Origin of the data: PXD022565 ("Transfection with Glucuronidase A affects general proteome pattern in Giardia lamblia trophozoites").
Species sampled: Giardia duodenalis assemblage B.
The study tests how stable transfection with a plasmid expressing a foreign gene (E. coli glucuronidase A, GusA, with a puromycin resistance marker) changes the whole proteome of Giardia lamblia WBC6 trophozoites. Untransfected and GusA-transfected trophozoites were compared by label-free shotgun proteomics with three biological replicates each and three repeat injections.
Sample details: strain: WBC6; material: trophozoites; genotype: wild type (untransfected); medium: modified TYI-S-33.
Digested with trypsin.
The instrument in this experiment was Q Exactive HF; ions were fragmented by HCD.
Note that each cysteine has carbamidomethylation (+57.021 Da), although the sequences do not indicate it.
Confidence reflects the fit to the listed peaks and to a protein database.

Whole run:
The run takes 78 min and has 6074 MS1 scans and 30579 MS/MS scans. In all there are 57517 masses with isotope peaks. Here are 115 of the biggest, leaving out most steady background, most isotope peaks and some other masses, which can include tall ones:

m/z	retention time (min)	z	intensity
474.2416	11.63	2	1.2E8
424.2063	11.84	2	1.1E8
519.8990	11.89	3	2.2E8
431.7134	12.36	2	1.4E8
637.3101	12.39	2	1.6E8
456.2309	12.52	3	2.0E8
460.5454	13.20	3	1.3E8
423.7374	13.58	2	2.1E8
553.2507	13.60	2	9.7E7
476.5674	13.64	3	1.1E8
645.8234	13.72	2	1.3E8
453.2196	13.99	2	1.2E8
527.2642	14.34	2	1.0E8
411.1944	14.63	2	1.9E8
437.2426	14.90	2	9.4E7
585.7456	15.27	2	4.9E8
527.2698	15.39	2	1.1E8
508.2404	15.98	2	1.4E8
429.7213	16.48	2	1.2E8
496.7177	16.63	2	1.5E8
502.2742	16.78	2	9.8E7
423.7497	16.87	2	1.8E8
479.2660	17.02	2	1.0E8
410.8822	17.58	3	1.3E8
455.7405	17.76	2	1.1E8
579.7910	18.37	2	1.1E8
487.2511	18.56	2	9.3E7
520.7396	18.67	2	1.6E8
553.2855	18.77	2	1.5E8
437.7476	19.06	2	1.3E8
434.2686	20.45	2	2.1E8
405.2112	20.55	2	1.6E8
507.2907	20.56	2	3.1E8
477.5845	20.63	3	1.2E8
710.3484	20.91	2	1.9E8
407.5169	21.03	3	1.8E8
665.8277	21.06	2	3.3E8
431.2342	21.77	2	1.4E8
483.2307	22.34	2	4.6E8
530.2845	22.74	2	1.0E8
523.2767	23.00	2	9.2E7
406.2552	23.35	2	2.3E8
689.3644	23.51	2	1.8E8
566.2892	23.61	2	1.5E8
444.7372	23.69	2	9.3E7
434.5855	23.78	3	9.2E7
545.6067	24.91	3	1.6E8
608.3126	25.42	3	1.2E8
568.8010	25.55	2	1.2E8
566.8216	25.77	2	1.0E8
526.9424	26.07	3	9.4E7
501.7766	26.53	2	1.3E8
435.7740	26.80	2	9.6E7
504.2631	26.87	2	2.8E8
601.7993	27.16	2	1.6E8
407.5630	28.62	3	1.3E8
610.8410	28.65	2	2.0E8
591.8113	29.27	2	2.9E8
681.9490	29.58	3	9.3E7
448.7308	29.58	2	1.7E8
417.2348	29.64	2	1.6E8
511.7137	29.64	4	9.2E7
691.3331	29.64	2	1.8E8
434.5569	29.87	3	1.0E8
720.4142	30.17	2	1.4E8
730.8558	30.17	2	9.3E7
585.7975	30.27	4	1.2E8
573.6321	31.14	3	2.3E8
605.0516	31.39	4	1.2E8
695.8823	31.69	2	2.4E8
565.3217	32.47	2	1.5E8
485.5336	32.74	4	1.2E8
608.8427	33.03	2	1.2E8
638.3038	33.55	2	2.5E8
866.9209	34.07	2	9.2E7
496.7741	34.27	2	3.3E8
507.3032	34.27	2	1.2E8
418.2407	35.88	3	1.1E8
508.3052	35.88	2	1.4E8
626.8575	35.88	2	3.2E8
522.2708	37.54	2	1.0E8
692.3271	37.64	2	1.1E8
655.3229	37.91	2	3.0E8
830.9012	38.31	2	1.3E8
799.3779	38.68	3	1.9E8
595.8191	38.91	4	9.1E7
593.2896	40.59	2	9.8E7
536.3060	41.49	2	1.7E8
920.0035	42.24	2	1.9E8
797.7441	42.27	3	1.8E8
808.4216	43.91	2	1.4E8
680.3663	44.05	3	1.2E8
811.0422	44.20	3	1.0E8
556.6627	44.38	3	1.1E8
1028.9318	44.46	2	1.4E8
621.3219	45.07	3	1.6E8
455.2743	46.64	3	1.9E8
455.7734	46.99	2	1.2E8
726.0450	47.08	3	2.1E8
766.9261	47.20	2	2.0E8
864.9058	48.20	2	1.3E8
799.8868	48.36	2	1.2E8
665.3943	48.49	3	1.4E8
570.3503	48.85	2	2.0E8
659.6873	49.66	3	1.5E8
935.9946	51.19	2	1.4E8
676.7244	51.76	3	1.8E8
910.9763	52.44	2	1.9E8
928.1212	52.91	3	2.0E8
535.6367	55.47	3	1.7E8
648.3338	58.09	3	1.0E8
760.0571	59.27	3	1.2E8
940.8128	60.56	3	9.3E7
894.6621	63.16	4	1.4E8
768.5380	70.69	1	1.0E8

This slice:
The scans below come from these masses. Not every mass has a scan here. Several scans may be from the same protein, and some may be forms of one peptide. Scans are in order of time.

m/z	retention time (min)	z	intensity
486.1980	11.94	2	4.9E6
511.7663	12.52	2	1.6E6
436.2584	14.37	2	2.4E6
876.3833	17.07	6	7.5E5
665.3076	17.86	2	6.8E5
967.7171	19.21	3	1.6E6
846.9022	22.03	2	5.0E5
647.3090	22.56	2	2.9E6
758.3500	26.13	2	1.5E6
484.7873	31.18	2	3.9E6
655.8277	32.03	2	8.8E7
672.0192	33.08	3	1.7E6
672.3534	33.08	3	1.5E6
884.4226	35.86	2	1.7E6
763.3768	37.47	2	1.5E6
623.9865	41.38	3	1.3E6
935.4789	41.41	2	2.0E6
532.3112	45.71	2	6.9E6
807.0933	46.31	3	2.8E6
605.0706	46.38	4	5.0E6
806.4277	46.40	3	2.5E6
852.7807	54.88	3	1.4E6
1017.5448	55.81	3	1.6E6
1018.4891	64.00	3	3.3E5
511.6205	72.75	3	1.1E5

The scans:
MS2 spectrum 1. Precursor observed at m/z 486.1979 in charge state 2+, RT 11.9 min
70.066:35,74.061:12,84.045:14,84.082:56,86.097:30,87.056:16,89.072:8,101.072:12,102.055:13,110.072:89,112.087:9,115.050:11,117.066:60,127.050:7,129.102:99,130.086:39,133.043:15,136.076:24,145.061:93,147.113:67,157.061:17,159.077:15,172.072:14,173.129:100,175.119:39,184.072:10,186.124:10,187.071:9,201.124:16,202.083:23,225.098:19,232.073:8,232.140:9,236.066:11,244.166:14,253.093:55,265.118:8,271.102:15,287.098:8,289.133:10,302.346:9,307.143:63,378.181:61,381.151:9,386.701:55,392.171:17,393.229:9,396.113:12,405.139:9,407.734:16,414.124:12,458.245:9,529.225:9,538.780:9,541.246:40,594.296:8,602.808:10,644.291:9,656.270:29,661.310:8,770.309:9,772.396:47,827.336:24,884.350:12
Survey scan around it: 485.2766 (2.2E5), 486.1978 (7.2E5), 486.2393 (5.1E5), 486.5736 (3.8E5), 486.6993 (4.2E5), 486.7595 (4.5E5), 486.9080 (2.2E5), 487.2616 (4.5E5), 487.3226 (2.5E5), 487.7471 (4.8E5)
Matches:
1) SGGNDYACK, 99%
Peak annotations: 84.082 is imm(K-17), 87.056 is imm(N), 117.066 is a2, 127.050 is b2-18, 129.102 is y1-18, 130.086 is y1-17, 133.043 is imm(C(cam)), 136.076 is imm(Y), 145.061 is b2, 147.113 is y1, 184.072 is b3-18, 202.083 is b3, 287.098 is GND internal, 289.133 is y2-18, 307.143 is y2, 378.181 is y3, 414.124 is b5-17, 541.246 is y4, 656.270 is y5, 770.309 is y6, 827.336 is y7, 884.350 is y8

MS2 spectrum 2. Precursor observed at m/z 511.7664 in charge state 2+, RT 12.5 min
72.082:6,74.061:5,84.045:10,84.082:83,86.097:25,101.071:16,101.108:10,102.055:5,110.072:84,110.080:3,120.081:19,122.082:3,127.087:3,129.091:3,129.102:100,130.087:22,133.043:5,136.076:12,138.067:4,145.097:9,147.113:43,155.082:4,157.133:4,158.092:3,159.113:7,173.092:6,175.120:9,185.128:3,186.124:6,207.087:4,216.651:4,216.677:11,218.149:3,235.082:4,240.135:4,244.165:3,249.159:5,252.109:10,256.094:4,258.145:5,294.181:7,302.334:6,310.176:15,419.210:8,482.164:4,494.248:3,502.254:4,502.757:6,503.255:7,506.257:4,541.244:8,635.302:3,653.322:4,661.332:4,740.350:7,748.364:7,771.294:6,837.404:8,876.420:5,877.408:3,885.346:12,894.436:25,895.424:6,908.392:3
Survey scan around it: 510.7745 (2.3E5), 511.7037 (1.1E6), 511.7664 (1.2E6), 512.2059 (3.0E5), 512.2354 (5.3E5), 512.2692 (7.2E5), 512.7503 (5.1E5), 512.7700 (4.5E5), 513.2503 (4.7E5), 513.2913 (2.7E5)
Matches:
1) KGPSFSGSQK, 99%
Peak annotations: 84.045 is imm(Q-17), 84.082 is imm(K-17), 101.071 is imm(Q), 101.108 is a1, 120.081 is imm(F), 129.102 is y1-18, 130.087 is y1-17, 147.113 is y1, 186.124 is b2, 258.145 is y2-17, 419.210 is y8^2, 502.757 is precursor-18^2, 503.255 is precursor-17^2, 506.257 is y5, 653.322 is y6, 661.332 is b7, 740.350 is y7, 748.364 is b8, 837.404 is y8, 876.420 is b9, 877.408 is y9-17, 894.436 is y9
Likely also present: HNDDSCFK, 2+, precursor 511.70. Ions: 252.109 is b2, 294.181 is y2, 482.164 is b4, 541.244 is y4, 771.294 is y6, 885.346 is y7

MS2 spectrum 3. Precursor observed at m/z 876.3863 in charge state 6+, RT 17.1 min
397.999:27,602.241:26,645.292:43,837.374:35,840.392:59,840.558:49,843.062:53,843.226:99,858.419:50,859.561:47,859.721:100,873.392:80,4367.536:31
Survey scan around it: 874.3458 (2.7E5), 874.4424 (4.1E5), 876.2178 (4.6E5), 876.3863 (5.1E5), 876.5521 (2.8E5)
Matches: no reliable match

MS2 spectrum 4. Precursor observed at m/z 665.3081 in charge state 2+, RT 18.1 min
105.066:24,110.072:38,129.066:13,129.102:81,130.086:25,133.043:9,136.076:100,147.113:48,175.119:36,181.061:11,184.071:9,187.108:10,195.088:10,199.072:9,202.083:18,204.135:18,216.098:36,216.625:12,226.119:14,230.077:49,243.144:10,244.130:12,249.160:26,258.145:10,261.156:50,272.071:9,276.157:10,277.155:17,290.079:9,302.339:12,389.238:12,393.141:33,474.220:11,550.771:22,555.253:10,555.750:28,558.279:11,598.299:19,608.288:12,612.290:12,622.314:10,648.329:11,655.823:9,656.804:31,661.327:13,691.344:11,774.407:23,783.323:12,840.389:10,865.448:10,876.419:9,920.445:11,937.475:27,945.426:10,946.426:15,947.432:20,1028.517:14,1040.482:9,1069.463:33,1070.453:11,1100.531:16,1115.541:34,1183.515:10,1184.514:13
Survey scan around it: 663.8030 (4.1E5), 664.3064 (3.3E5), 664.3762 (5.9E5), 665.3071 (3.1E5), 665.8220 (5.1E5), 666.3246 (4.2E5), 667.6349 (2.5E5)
Matches:
1) NDYYLREDNK, 99%
Peak annotations: 129.102 is y1-18, 130.086 is y1-17, 136.076 is imm(Y), 147.113 is y1, 202.083 is a2, 230.077 is b2, 243.144 is y2-18, 244.130 is y2-17, 249.160 is YL-28 internal, 261.156 is y2, 277.155 is YL internal, 393.141 is b3, 550.771 is y8^2, 608.288 is y9^2, 656.804 is precursor-17^2, 661.327 is y5, 774.407 is y6, 920.445 is y7-17, 937.475 is y7, 1069.463 is b8, 1100.531 is y8, 1183.515 is b9, 1184.514 is b9 isotope

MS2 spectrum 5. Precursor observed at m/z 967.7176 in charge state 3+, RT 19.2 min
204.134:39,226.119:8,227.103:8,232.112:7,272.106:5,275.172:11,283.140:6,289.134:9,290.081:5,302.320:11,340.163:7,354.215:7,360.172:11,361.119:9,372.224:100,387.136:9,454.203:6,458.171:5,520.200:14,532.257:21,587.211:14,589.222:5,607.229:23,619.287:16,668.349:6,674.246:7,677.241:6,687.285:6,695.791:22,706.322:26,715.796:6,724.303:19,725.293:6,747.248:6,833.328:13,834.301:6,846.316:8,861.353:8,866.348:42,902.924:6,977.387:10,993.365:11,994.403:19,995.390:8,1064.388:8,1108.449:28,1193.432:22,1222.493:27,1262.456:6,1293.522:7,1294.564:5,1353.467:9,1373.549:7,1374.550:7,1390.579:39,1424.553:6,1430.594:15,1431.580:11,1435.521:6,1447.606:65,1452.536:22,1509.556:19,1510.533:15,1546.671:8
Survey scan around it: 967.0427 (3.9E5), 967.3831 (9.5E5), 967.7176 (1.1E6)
Matches:
1) CKACSPECAECVGPANNQCSSCPAGK picked at isotope +2, 99%
Peak annotations: 204.134 is y2, 226.119 is GPA internal, 227.103 is PE internal, 272.106 is b2-17, 275.172 is y3, 283.140 is PAN internal, 289.134 is b2, 290.081 is EC internal, 340.163 is GPAN internal, 354.215 is y4-18, 360.172 is b3, 361.119 is ECA internal, 372.224 is y4, 387.136 is PEC internal, 458.171 is PECA internal, 520.200 is b4, 532.257 is y5, 587.211 is PECAE internal, 589.222 is b5-18, 607.229 is b5, 619.287 is y6, 677.241 is b11^2, 687.285 is y13-17^2, 695.791 is y13^2, 706.322 is y7, 715.796 is y14-17^2, 724.303 is y14^2, 747.248 is PECAEC internal, 833.328 is b7, 866.348 is y8, 977.387 is y9-17, 993.365 is b8, 994.403 is y9, 1064.388 is b9, 1108.449 is y10, 1193.432 is b10, 1222.493 is y11, 1293.522 is y12, 1353.467 is b11, 1373.549 is y13-17, 1374.550 is y13-17 isotope, 1390.579 is y13, 1430.594 is y14-17, 1435.521 is b12-17, 1447.606 is y14, 1452.536 is b12, 1509.556 is b13, 1546.671 is y15

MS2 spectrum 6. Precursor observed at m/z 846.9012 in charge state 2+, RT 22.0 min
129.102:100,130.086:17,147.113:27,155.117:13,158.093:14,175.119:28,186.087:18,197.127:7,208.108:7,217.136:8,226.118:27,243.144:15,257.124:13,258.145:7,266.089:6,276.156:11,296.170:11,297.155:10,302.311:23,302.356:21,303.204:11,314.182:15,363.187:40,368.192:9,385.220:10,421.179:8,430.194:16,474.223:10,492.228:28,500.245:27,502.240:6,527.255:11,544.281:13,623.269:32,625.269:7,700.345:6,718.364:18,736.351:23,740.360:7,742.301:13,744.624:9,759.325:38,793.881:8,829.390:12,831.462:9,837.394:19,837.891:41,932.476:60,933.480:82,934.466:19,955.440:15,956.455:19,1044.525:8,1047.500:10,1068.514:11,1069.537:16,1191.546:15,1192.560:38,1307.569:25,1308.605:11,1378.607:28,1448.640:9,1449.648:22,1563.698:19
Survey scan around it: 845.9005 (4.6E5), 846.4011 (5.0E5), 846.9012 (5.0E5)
Matches:
1) KNAADGSDPVLMESEK picked at isotope +2, 99%
Peak annotations: 129.102 is y1-18, 130.086 is y1-17, 147.113 is y1, 158.093 is NA-28 internal, 186.087 is NA internal, 197.127 is PV internal, 226.118 is b2-17, 243.144 is b2, 257.124 is NAA internal, 258.145 is y2-18, 276.156 is y2, 296.170 is b3-18, 297.155 is b3-17, 314.182 is b3, 363.187 is y3, 368.192 is b4-17, 385.220 is b4, 474.223 is y4-18, 492.228 is y4, 500.245 is b5, 623.269 is y5, 736.351 is y6, 742.301 is b8-17, 759.325 is b8, 837.394 is precursor-17^2, 837.891 is precursor-17^2 isotope, 932.476 is y8, 933.480 is y8 isotope, 955.440 is b10, 1047.500 is y9, 1191.546 is y11, 1192.560 is y11 isotope, 1448.640 is y14, 1449.648 is y14 isotope

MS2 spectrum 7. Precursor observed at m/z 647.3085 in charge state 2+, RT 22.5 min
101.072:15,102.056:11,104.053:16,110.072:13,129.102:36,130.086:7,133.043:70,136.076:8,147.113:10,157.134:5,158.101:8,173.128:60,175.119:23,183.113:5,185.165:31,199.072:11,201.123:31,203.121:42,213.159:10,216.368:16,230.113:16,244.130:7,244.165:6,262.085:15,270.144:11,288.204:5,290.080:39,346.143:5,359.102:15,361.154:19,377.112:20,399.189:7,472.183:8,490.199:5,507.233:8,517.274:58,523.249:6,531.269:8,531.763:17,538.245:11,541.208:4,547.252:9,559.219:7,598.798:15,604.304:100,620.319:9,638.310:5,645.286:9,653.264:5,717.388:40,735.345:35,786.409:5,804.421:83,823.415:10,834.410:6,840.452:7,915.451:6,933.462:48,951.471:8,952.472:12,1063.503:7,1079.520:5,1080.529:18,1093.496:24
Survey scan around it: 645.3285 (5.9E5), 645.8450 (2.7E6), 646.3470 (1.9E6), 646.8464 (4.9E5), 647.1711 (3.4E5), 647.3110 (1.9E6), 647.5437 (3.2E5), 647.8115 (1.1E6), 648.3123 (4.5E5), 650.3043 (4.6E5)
Matches:
1) SLCESISPSASR, 99%
Peak annotations: 102.056 is imm(E), 133.043 is imm(C(cam)), 173.128 is a2, 175.119 is y1, 183.113 is b2-18, 201.123 is b2, 262.085 is CE-28 internal, 290.080 is CE internal, 359.102 is CES-18 internal, 361.154 is b3, 377.112 is CES internal, 472.183 is b4-18, 490.199 is b4, 517.274 is y5, 538.245 is y10-18^2, 547.252 is y10^2, 559.219 is b5-18, 604.304 is y6, 717.388 is y7, 786.409 is y8-18, 804.421 is y8, 915.451 is y9-18, 933.462 is y9, 1093.496 is y10

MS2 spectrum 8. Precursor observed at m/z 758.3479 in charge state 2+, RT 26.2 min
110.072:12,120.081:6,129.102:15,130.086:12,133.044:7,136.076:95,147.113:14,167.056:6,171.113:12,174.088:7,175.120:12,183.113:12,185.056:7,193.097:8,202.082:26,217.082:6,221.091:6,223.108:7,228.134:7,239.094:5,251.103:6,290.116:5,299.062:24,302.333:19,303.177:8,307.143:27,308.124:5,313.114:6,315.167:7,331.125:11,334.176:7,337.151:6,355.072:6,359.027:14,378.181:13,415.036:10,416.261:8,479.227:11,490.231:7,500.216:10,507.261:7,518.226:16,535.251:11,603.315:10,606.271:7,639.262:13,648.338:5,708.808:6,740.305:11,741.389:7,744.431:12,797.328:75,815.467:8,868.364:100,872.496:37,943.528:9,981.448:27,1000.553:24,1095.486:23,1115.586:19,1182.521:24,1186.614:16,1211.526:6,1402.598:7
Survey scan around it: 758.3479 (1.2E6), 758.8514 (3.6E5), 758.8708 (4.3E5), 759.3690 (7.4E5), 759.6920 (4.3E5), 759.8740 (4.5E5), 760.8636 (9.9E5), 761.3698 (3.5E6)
Matches:
1) IGYSNLAGTCTACK, 99%
Peak annotations: 129.102 is y1-18, 130.086 is y1-17, 133.044 is imm(C(cam)), 136.076 is imm(Y), 147.113 is y1, 171.113 is b2, 193.097 is GY-28 internal, 221.091 is GY internal, 223.108 is YS-28 internal, 228.134 is NL internal, 251.103 is YS internal, 290.116 is y2-17, 307.143 is y2, 308.124 is GYS internal, 315.167 is SNL internal, 334.176 is b3, 378.181 is y3, 479.227 is y4, 518.226 is b5-17, 535.251 is b5, 639.262 is y5, 648.338 is b6, 740.305 is y6, 797.328 is y7, 868.364 is y8, 981.448 is y9, 1095.486 is y10, 1182.521 is y11, 1402.598 is y13
Likely also present: NSEADGAGATNILQR, 2+, precursor 758.87. Ions: 175.120 is y1, 202.082 is b2, 303.177 is y2, 331.125 is b3, 416.261 is y3, 744.431 is y6, 815.467 is y7, 872.496 is y8, 943.528 is y9, 1000.553 is y10, 1115.586 is y11, 1186.614 is y12

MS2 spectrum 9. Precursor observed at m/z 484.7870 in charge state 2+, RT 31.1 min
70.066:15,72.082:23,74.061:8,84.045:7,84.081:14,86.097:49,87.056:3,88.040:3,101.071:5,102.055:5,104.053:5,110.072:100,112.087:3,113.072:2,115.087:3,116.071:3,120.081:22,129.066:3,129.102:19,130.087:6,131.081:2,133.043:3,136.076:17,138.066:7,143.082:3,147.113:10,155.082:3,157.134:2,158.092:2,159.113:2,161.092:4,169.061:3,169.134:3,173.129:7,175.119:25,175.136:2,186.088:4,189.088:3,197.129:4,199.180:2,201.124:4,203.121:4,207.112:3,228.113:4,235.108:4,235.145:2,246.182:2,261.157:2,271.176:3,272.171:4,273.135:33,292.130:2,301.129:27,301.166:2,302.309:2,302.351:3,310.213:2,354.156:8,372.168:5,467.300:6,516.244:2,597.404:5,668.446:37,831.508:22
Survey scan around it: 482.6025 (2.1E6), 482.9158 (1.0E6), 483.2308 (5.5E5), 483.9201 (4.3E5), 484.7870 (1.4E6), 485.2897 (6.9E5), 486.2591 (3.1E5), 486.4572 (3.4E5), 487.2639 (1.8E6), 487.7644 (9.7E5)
Matches:
1) HYALPVLR, 99%
Peak annotations: 70.066 is imm(P), 72.082 is imm(V), 86.097 is imm(L/I), 110.072 is imm(H), 112.087 is imm(R-17), 136.076 is imm(Y), 158.092 is y1-17, 169.134 is PV-28 internal, 175.119 is y1, 197.129 is PV internal, 207.112 is YA-28 internal, 235.108 is YA internal, 271.176 is y2-17, 273.135 is a2, 301.129 is b2, 310.213 is LPV internal, 354.156 is b3-18, 372.168 is b3, 467.300 is y4-17, 597.404 is y5, 668.446 is y6, 831.508 is y7

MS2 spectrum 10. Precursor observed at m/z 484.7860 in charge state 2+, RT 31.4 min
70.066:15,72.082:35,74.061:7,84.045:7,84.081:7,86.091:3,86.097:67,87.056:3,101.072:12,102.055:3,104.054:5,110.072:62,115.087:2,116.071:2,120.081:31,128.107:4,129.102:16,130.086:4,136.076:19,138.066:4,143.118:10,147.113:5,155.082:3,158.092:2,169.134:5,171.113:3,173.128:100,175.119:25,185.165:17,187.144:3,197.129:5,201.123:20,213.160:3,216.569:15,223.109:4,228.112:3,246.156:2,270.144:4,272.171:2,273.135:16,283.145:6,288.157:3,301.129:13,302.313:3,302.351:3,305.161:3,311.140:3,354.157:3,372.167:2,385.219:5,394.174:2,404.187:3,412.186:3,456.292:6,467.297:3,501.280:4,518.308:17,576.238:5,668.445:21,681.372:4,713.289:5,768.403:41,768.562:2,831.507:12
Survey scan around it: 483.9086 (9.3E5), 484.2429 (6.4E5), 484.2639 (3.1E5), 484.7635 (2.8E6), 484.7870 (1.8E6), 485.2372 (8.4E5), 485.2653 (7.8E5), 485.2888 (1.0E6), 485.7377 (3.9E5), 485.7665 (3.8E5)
Same precursor as scan 9 and at about the same time. Recurring here: scan 9's b2, b3, y1, y6 and y7.
Matches:
1) HYALPVLR, 99%
Peak annotations: 70.066 is imm(P), 72.082 is imm(V), 86.097 is imm(L/I), 110.072 is imm(H), 136.076 is imm(Y), 158.092 is y1-17, 169.134 is PV-28 internal, 175.119 is y1, 185.165 is VL-28 internal, 197.129 is PV internal, 213.160 is VL internal, 273.135 is a2, 301.129 is b2, 354.157 is b3-18, 372.167 is b3, 467.297 is y4-17, 668.445 is y6, 681.372 is b6, 831.507 is y7

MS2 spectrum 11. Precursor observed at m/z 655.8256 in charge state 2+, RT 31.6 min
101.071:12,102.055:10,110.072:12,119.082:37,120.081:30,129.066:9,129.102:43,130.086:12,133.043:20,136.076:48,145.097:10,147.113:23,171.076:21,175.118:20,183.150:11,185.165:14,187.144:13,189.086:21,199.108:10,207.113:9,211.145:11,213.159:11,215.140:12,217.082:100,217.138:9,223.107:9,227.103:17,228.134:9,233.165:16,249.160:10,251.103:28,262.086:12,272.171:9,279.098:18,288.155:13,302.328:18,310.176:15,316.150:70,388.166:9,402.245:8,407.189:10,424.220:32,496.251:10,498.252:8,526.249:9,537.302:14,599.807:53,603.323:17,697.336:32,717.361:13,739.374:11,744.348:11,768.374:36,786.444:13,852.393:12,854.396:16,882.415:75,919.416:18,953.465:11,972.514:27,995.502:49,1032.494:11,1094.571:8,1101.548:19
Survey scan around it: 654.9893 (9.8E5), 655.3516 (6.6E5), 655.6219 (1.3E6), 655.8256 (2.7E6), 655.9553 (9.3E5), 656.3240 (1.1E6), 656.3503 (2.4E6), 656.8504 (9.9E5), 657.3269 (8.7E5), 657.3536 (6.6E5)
Matches:
1) TDVLNACINYK, 99%
Peak annotations: 129.102 is y1-18, 130.086 is y1-17, 133.043 is imm(C(cam)), 136.076 is imm(Y), 147.113 is y1, 185.165 is VL-28 internal, 189.086 is a2, 213.159 is VL internal, 217.082 is b2, 228.134 is LN internal, 288.155 is a3, 310.176 is y2, 316.150 is b3, 388.166 is CIN internal, 407.189 is y3-17, 424.220 is y3, 498.252 is y8^2, 526.249 is b5-17, 537.302 is y4, 697.336 is y5, 768.374 is y6, 882.415 is y7, 995.502 is y8, 1094.571 is y9

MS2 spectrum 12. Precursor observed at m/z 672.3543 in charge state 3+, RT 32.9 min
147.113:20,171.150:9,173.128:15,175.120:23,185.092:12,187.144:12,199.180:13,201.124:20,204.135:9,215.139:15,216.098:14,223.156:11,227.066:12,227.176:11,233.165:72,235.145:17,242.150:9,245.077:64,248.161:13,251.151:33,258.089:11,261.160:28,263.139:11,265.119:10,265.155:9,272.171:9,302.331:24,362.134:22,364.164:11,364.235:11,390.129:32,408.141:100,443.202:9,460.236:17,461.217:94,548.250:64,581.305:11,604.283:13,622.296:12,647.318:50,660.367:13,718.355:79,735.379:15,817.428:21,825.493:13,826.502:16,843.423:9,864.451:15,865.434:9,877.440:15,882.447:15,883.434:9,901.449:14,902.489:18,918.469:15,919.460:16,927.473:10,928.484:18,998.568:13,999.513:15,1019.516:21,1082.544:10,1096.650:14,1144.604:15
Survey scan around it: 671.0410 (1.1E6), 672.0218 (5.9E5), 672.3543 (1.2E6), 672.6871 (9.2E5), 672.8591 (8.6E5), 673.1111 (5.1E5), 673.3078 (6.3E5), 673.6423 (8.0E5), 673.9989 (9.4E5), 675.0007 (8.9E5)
Matches:
1) IFPGHTQTITTVAVSPCGK picked at isotope +1, 99%
Peak annotations: 147.113 is y1, 173.128 is TV-28 internal, 185.092 is SP internal, 187.144 is TI-28 internal, 201.124 is TV internal, 204.135 is y2, 215.139 is TI internal, 233.165 is a2, 258.089 is PC internal, 261.160 is b2, 364.164 is y3, 461.217 is y4, 548.250 is y5, 622.296 is PGHTQT internal, 647.318 is y6, 718.355 is y7, 817.428 is y8, 877.440 is y17^2, 882.447 is b8, 901.449 is y9-17, 918.469 is y9, 1019.516 is y10

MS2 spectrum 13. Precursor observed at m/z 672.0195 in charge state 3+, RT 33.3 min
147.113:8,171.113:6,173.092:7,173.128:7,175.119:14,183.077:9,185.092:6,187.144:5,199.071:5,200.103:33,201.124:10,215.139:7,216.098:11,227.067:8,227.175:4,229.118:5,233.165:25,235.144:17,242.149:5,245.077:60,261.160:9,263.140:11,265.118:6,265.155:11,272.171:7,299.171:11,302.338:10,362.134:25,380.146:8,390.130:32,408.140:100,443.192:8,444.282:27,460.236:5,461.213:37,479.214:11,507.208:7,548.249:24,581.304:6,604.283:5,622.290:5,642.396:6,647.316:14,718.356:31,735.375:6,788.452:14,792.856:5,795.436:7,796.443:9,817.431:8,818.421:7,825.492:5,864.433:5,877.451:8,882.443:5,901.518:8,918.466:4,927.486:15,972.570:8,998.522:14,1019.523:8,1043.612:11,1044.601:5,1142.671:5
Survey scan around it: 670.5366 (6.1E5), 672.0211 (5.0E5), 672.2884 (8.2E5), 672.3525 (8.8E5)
Matches:
1) IFPGHTQTITTVAVSPCGK, 99%
Peak annotations: 147.113 is y1, 233.165 is a2, 261.160 is b2, 461.213 is y4, 548.249 is y5, 622.290 is PGHTQT internal, 647.316 is y6, 718.356 is y7, 817.431 is y8, 864.433 is b8-18, 877.451 is y17^2, 882.443 is b8, 918.466 is y9, 1019.523 is y10

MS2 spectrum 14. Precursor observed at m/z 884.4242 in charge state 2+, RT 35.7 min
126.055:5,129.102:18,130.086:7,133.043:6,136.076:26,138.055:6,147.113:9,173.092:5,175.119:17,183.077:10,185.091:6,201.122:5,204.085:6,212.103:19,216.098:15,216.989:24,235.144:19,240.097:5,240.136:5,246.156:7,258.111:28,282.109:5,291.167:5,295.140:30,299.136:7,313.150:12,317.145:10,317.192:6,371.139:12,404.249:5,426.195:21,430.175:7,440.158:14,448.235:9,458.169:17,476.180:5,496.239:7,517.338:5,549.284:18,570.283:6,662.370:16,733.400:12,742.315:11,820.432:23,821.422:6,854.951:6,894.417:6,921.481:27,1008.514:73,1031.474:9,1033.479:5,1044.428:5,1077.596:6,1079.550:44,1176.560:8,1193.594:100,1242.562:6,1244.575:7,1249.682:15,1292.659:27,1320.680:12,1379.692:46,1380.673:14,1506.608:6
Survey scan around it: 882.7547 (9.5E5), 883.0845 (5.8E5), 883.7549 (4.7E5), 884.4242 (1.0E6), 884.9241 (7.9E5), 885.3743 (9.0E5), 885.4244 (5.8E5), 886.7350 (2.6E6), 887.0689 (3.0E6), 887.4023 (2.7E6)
Matches:
1) EAGMSVNASTSALTMAAR, 99%
Peak annotations: 173.092 is a2, 175.119 is y1, 183.077 is b2-18, 240.097 is b3-18, 246.156 is y2, 258.111 is b3, 317.192 is y3, 371.139 is b4-18, 448.235 is y4, 458.169 is b5-18, 476.180 is b5, 549.284 is y5, 662.370 is y6, 733.400 is y7, 742.315 is b8-18, 820.432 is y8, 921.481 is y9, 1008.514 is y10, 1079.550 is y11, 1176.560 is y12-17, 1193.594 is y12, 1292.659 is y13, 1379.692 is y14

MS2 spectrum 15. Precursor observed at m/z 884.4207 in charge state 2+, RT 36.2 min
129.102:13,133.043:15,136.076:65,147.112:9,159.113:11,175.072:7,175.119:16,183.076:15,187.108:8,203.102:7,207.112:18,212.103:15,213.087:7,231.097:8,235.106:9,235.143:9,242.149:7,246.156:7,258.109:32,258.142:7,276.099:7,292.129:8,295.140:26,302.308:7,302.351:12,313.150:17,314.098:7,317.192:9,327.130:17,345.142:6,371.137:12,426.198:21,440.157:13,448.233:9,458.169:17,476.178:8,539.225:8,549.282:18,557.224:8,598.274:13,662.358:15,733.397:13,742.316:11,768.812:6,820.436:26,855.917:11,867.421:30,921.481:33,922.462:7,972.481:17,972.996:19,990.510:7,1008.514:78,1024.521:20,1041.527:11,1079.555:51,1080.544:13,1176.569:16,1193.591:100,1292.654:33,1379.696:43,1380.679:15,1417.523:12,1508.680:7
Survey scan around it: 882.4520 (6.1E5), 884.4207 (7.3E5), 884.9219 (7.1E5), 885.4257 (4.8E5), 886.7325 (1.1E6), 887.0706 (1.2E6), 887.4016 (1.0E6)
Same precursor as scan 14. Recurring here: that scan's y7, y8, y9, y10, y11, y12, y13 and y14.
Matches:
1) EAGMSVNASTSALTMAAR, 99%
Peak annotations: 159.113 is SV-28 internal, 175.119 is y1, 183.076 is b2-18, 187.108 is SV internal, 246.156 is y2, 258.109 is b3, 276.099 is GMS internal, 317.192 is y3, 371.137 is b4-18, 448.233 is y4, 458.169 is b5-18, 476.178 is b5, 549.282 is y5, 662.358 is y6, 733.397 is y7, 742.316 is b8-18, 820.436 is y8, 921.481 is y9, 990.510 is y10-18, 1008.514 is y10, 1079.555 is y11, 1176.569 is y12-17, 1193.591 is y12, 1292.654 is y13, 1379.696 is y14

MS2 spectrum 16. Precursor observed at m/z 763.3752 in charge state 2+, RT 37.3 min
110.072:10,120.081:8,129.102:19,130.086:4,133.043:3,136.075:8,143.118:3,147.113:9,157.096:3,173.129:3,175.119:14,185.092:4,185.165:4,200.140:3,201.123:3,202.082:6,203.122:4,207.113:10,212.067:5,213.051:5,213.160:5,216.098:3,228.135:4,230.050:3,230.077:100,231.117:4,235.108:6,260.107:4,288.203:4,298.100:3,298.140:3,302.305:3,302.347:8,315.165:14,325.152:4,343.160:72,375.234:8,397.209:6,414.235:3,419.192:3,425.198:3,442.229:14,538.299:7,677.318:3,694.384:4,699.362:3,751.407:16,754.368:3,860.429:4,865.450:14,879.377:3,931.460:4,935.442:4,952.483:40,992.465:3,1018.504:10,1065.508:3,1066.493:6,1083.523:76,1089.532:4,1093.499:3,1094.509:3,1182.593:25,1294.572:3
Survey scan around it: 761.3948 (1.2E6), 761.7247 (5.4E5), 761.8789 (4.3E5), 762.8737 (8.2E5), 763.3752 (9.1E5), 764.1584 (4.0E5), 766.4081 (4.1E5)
Matches:
1) DNLVMSNGGVYSLR picked at isotope +1, 90%
Peak annotations: 129.102 is GV-28 internal, 136.075 is imm(Y), 157.096 is GV internal, 173.129 is SL-28 internal, 175.119 is y1, 185.165 is LV-28 internal, 200.140 is NL-28 internal, 201.123 is SL internal, 202.082 is a2, 203.122 is VM-28 internal, 212.067 is b2-18, 213.051 is b2-17, 213.160 is LV internal, 228.135 is NL internal, 230.077 is b2, 231.117 is VM internal, 288.203 is y2, 315.165 is a3, 325.152 is b3-18, 343.160 is b3, 375.234 is y3, 414.235 is a4, 425.198 is b4-17, 442.229 is b4, 538.299 is y4, 694.384 is y6, 751.407 is y7, 754.368 is precursor-17^2, 865.450 is y8, 952.483 is y9, 1065.508 is y10-18, 1066.493 is y10-17, 1083.523 is y10, 1182.593 is y11

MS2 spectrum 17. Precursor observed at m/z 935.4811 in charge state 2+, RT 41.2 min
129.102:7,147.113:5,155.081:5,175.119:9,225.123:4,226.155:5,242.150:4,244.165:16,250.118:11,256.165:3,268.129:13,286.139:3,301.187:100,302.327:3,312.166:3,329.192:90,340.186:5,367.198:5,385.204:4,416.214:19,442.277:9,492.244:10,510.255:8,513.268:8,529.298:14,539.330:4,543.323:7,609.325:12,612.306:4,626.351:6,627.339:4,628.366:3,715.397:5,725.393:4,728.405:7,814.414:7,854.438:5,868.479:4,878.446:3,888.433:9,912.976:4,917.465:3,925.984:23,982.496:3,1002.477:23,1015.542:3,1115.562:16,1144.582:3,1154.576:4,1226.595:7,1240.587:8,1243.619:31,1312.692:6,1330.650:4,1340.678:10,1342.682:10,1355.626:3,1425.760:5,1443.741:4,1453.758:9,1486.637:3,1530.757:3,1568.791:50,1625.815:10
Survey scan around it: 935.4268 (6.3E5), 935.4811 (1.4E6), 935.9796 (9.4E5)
Matches:
1) [Acetyl]-SLPSTVQLNCGQTLPGR, 99%
Peak annotations: 175.119 is y1, 225.123 is b2-18, 268.129 is PST-18 internal, 286.139 is PST internal, 312.166 is y3-17, 329.192 is y3, 340.186 is b3, 416.214 is STVQ internal, 442.277 is y4, 510.255 is b5-18, 513.268 is PSTVQ internal, 543.323 is y5, 609.325 is b6-18, 626.351 is PSTVQL internal, 627.339 is b6, 728.405 is y7, 814.414 is y15^2, 868.479 is b8, 888.433 is y8, 1002.477 is y9, 1115.562 is y10, 1226.595 is y11-17, 1243.619 is y11, 1342.682 is y12, 1443.741 is y13, 1530.757 is y14

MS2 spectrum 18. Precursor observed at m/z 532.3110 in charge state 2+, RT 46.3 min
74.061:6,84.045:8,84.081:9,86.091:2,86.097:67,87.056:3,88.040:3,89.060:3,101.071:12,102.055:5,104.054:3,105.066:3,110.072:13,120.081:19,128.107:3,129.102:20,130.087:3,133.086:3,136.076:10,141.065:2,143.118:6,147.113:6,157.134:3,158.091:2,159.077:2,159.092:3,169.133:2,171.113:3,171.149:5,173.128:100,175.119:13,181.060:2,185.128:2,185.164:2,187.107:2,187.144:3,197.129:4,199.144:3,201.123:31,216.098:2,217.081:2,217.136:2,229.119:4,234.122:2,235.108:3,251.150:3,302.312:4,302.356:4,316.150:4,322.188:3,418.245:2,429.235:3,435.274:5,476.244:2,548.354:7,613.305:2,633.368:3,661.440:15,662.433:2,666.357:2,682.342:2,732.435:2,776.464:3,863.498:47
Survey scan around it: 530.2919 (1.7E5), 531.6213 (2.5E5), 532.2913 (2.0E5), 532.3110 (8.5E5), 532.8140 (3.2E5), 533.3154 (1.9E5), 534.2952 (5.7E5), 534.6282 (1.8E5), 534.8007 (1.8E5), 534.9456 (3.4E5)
Matches:
1) TVSDLLLFR, 99%
Peak annotations: 74.061 is a1, 86.097 is imm(L/I), 88.040 is imm(D), 120.081 is imm(F), 158.091 is y1-17, 173.128 is a2, 175.119 is y1, 187.107 is VS internal, 201.123 is b2, 229.119 is DL internal, 316.150 is SDL internal, 322.188 is y2, 418.245 is y3-17, 429.235 is SDLL internal, 435.274 is y3, 548.354 is y4, 661.440 is y5, 776.464 is y6, 863.498 is y7

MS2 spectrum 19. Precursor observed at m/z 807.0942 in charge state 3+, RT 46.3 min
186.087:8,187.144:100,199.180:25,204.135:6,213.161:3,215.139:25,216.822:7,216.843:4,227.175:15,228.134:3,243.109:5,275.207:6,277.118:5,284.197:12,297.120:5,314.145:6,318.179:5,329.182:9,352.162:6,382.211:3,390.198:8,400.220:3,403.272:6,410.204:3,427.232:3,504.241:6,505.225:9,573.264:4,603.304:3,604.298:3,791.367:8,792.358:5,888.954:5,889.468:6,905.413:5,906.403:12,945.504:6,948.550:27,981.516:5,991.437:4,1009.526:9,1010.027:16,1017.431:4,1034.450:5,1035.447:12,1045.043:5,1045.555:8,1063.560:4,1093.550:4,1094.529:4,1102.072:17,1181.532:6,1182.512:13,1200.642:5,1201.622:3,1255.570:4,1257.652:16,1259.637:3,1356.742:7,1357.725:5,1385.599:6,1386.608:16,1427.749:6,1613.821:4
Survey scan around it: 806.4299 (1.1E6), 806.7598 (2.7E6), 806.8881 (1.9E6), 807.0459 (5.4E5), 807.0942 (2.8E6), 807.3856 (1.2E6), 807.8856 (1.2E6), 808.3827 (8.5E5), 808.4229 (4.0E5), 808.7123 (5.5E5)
Matches:
1) TLNAGALYWAVGHDPQTSFLKK picked at isotope +2, 99%
Peak annotations: 186.087 is NA internal, 187.144 is a2, 215.139 is b2, 228.134 is LN internal, 243.109 is NAG internal, 275.207 is y2, 314.145 is NAGA internal, 329.182 is b3, 382.211 is b4-18, 400.220 is b4, 888.954 is y15^2, 945.504 is y16^2, 948.550 is y8, 1009.526 is y18^2, 1010.027 is y18^2 isotope, 1045.043 is y19^2, 1045.555 is y9-18, 1063.560 is y9, 1093.550 is y20-17^2, 1102.072 is y20^2, 1200.642 is y10, 1257.652 is y11, 1356.742 is y12, 1427.749 is y13, 1613.821 is y14

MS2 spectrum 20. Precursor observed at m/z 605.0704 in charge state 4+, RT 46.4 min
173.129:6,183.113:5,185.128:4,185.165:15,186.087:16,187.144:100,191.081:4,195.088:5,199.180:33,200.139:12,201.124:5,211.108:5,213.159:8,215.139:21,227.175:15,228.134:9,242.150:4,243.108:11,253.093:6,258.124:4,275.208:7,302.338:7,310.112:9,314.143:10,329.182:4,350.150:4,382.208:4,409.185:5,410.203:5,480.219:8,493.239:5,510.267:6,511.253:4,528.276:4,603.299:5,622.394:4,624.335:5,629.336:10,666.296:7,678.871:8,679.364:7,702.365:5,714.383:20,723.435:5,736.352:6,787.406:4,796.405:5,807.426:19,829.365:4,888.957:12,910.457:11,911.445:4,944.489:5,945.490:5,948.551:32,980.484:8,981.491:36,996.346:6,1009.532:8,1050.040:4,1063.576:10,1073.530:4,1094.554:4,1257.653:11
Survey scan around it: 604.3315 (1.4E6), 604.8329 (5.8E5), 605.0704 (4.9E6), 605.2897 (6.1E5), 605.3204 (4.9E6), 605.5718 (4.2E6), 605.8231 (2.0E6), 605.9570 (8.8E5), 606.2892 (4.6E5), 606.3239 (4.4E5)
Matches:
1) TLNAGALYWAVGHDPQTSFLKK, 99%
Peak annotations: 185.128 is AL internal, 186.087 is NA internal, 187.144 is a2, 195.088 is GH internal, 200.139 is LN-28 internal, 215.139 is b2, 228.134 is LN internal, 242.150 is GAL internal, 243.108 is NAG internal, 253.093 is HD internal, 258.124 is WA internal, 275.208 is y2, 310.112 is GHD internal, 314.143 is NAGA internal, 329.182 is b3, 350.150 is YW internal, 382.208 is b4-18, 409.185 is VGHD internal, 510.267 is b6-18, 511.253 is b6-17, 528.276 is b6, 622.394 is y5, 624.335 is b7-17, 629.336 is y11^2, 678.871 is y12^2, 714.383 is y13^2, 723.435 is y6, 787.406 is b8-17, 807.426 is y14^2, 888.957 is y15^2, 945.490 is y16^2, 948.551 is y8, 1009.532 is y18^2, 1063.576 is y9, 1257.653 is y11

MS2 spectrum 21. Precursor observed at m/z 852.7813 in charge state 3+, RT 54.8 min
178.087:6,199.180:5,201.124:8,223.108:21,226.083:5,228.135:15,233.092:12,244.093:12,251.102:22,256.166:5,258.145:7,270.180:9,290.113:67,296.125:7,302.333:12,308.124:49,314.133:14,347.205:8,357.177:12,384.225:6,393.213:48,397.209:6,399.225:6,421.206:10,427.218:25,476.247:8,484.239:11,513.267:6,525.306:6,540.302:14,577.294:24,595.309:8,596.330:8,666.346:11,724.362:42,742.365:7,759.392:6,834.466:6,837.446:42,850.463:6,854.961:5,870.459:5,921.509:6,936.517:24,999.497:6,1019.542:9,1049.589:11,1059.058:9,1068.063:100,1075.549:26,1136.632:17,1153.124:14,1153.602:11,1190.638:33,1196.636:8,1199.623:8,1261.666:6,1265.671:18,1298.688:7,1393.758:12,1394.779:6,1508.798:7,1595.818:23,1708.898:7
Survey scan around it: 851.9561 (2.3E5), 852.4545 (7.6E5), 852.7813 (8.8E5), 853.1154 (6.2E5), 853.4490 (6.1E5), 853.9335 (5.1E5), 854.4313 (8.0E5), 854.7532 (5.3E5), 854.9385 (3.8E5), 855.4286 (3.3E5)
Matches:
1) YSGLPSELISDKESLVLFTEATR picked at isotope +1, 99%
Peak annotations: 201.124 is IS internal, 223.108 is a2, 233.092 is b2-18, 251.102 is b2, 258.145 is KE internal, 290.113 is b3-18, 296.125 is PSE-18 internal, 308.124 is b3, 314.133 is PSE internal, 347.205 is y3, 393.213 is a4, 421.206 is b4, 427.218 is LPSE internal, 476.247 is y4, 525.306 is y9^2, 540.302 is PSELI internal, 577.294 is y5, 724.362 is y6, 837.446 is y7, 854.961 is y15^2, 936.517 is y8, 1019.542 is y18^2, 1049.589 is y9, 1059.058 is y19-18^2, 1068.063 is y19^2, 1136.632 is y10, 1153.124 is y21^2, 1196.636 is y22^2, 1265.671 is y11, 1393.758 is y12, 1508.798 is y13, 1595.818 is y14, 1708.898 is y15

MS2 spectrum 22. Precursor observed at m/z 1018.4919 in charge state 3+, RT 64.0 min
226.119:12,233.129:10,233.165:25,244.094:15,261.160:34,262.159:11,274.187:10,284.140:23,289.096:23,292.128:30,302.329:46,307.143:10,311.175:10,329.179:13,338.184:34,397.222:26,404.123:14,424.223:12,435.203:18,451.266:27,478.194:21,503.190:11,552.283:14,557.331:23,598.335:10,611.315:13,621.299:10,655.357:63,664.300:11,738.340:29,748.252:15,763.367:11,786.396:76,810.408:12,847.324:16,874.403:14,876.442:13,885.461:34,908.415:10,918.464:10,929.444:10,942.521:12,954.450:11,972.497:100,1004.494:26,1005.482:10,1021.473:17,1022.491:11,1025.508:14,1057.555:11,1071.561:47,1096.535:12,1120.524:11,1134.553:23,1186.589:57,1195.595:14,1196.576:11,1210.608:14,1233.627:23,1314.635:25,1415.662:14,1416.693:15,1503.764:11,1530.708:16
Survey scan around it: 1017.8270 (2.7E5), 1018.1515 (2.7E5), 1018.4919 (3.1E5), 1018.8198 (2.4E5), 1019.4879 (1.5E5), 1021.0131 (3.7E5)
Matches:
1) FIYQADPWLVCQDTQDVSVMGFLYR picked at isotope +2, 98%
Peak annotations: 233.165 is a2, 244.094 is QD internal, 261.160 is b2, 284.140 is PW internal, 289.096 is CQ internal, 292.128 is YQ internal, 338.184 is y2, 397.222 is PWL internal, 404.123 is CQD internal, 424.223 is b3, 435.203 is VMGF internal, 451.266 is y3, 478.194 is YQAD internal, 503.190 is VCQD internal, 552.283 is b4, 598.335 is y4, 655.357 is y5, 738.340 is b6, 786.396 is y6, 885.461 is y7, 972.497 is y8, 1021.473 is b8, 1071.561 is y9, 1134.553 is b9, 1186.589 is y10, 1233.627 is b10, 1314.635 is y11, 1530.708 is y13

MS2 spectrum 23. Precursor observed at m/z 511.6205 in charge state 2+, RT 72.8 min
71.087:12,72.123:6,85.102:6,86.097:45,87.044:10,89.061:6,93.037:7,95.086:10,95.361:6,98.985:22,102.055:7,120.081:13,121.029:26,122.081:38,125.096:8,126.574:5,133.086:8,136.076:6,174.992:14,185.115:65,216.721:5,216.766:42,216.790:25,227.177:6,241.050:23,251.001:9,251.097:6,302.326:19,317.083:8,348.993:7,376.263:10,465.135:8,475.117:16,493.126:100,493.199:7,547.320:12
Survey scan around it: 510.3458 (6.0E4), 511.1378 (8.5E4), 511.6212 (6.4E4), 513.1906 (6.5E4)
Matches: no confident match

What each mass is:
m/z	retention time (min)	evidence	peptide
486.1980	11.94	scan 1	SGGNDYACK
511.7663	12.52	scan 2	KGPSFSGSQK
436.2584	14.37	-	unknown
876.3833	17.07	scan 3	unknown
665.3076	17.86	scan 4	NDYYLREDNK
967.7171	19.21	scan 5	CKACSPECAECVGPANNQCSSCPAGK picked at isotope +2
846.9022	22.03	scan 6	KNAADGSDPVLMESEK picked at isotope +2
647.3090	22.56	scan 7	SLCESISPSASR
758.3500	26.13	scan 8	IGYSNLAGTCTACK
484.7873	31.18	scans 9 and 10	HYALPVLR
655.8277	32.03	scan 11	TDVLNACINYK
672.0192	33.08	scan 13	IFPGHTQTITTVAVSPCGK
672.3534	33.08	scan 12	IFPGHTQTITTVAVSPCGK picked at isotope +1
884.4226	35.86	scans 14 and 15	EAGMSVNASTSALTMAAR
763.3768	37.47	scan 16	DNLVMSNGGVYSLR picked at isotope +1
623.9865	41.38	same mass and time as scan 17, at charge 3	[Acetyl]-SLPSTVQLNCGQTLPGR
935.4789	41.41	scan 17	[Acetyl]-SLPSTVQLNCGQTLPGR
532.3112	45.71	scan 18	TVSDLLLFR
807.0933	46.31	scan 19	TLNAGALYWAVGHDPQTSFLKK picked at isotope +2
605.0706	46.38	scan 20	TLNAGALYWAVGHDPQTSFLKK
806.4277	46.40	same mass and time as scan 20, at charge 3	TLNAGALYWAVGHDPQTSFLKK
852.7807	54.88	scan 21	YSGLPSELISDKESLVLFTEATR picked at isotope +1
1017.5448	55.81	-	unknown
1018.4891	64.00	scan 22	FIYQADPWLVCQDTQDVSVMGFLYR picked at isotope +2
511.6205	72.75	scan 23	unknown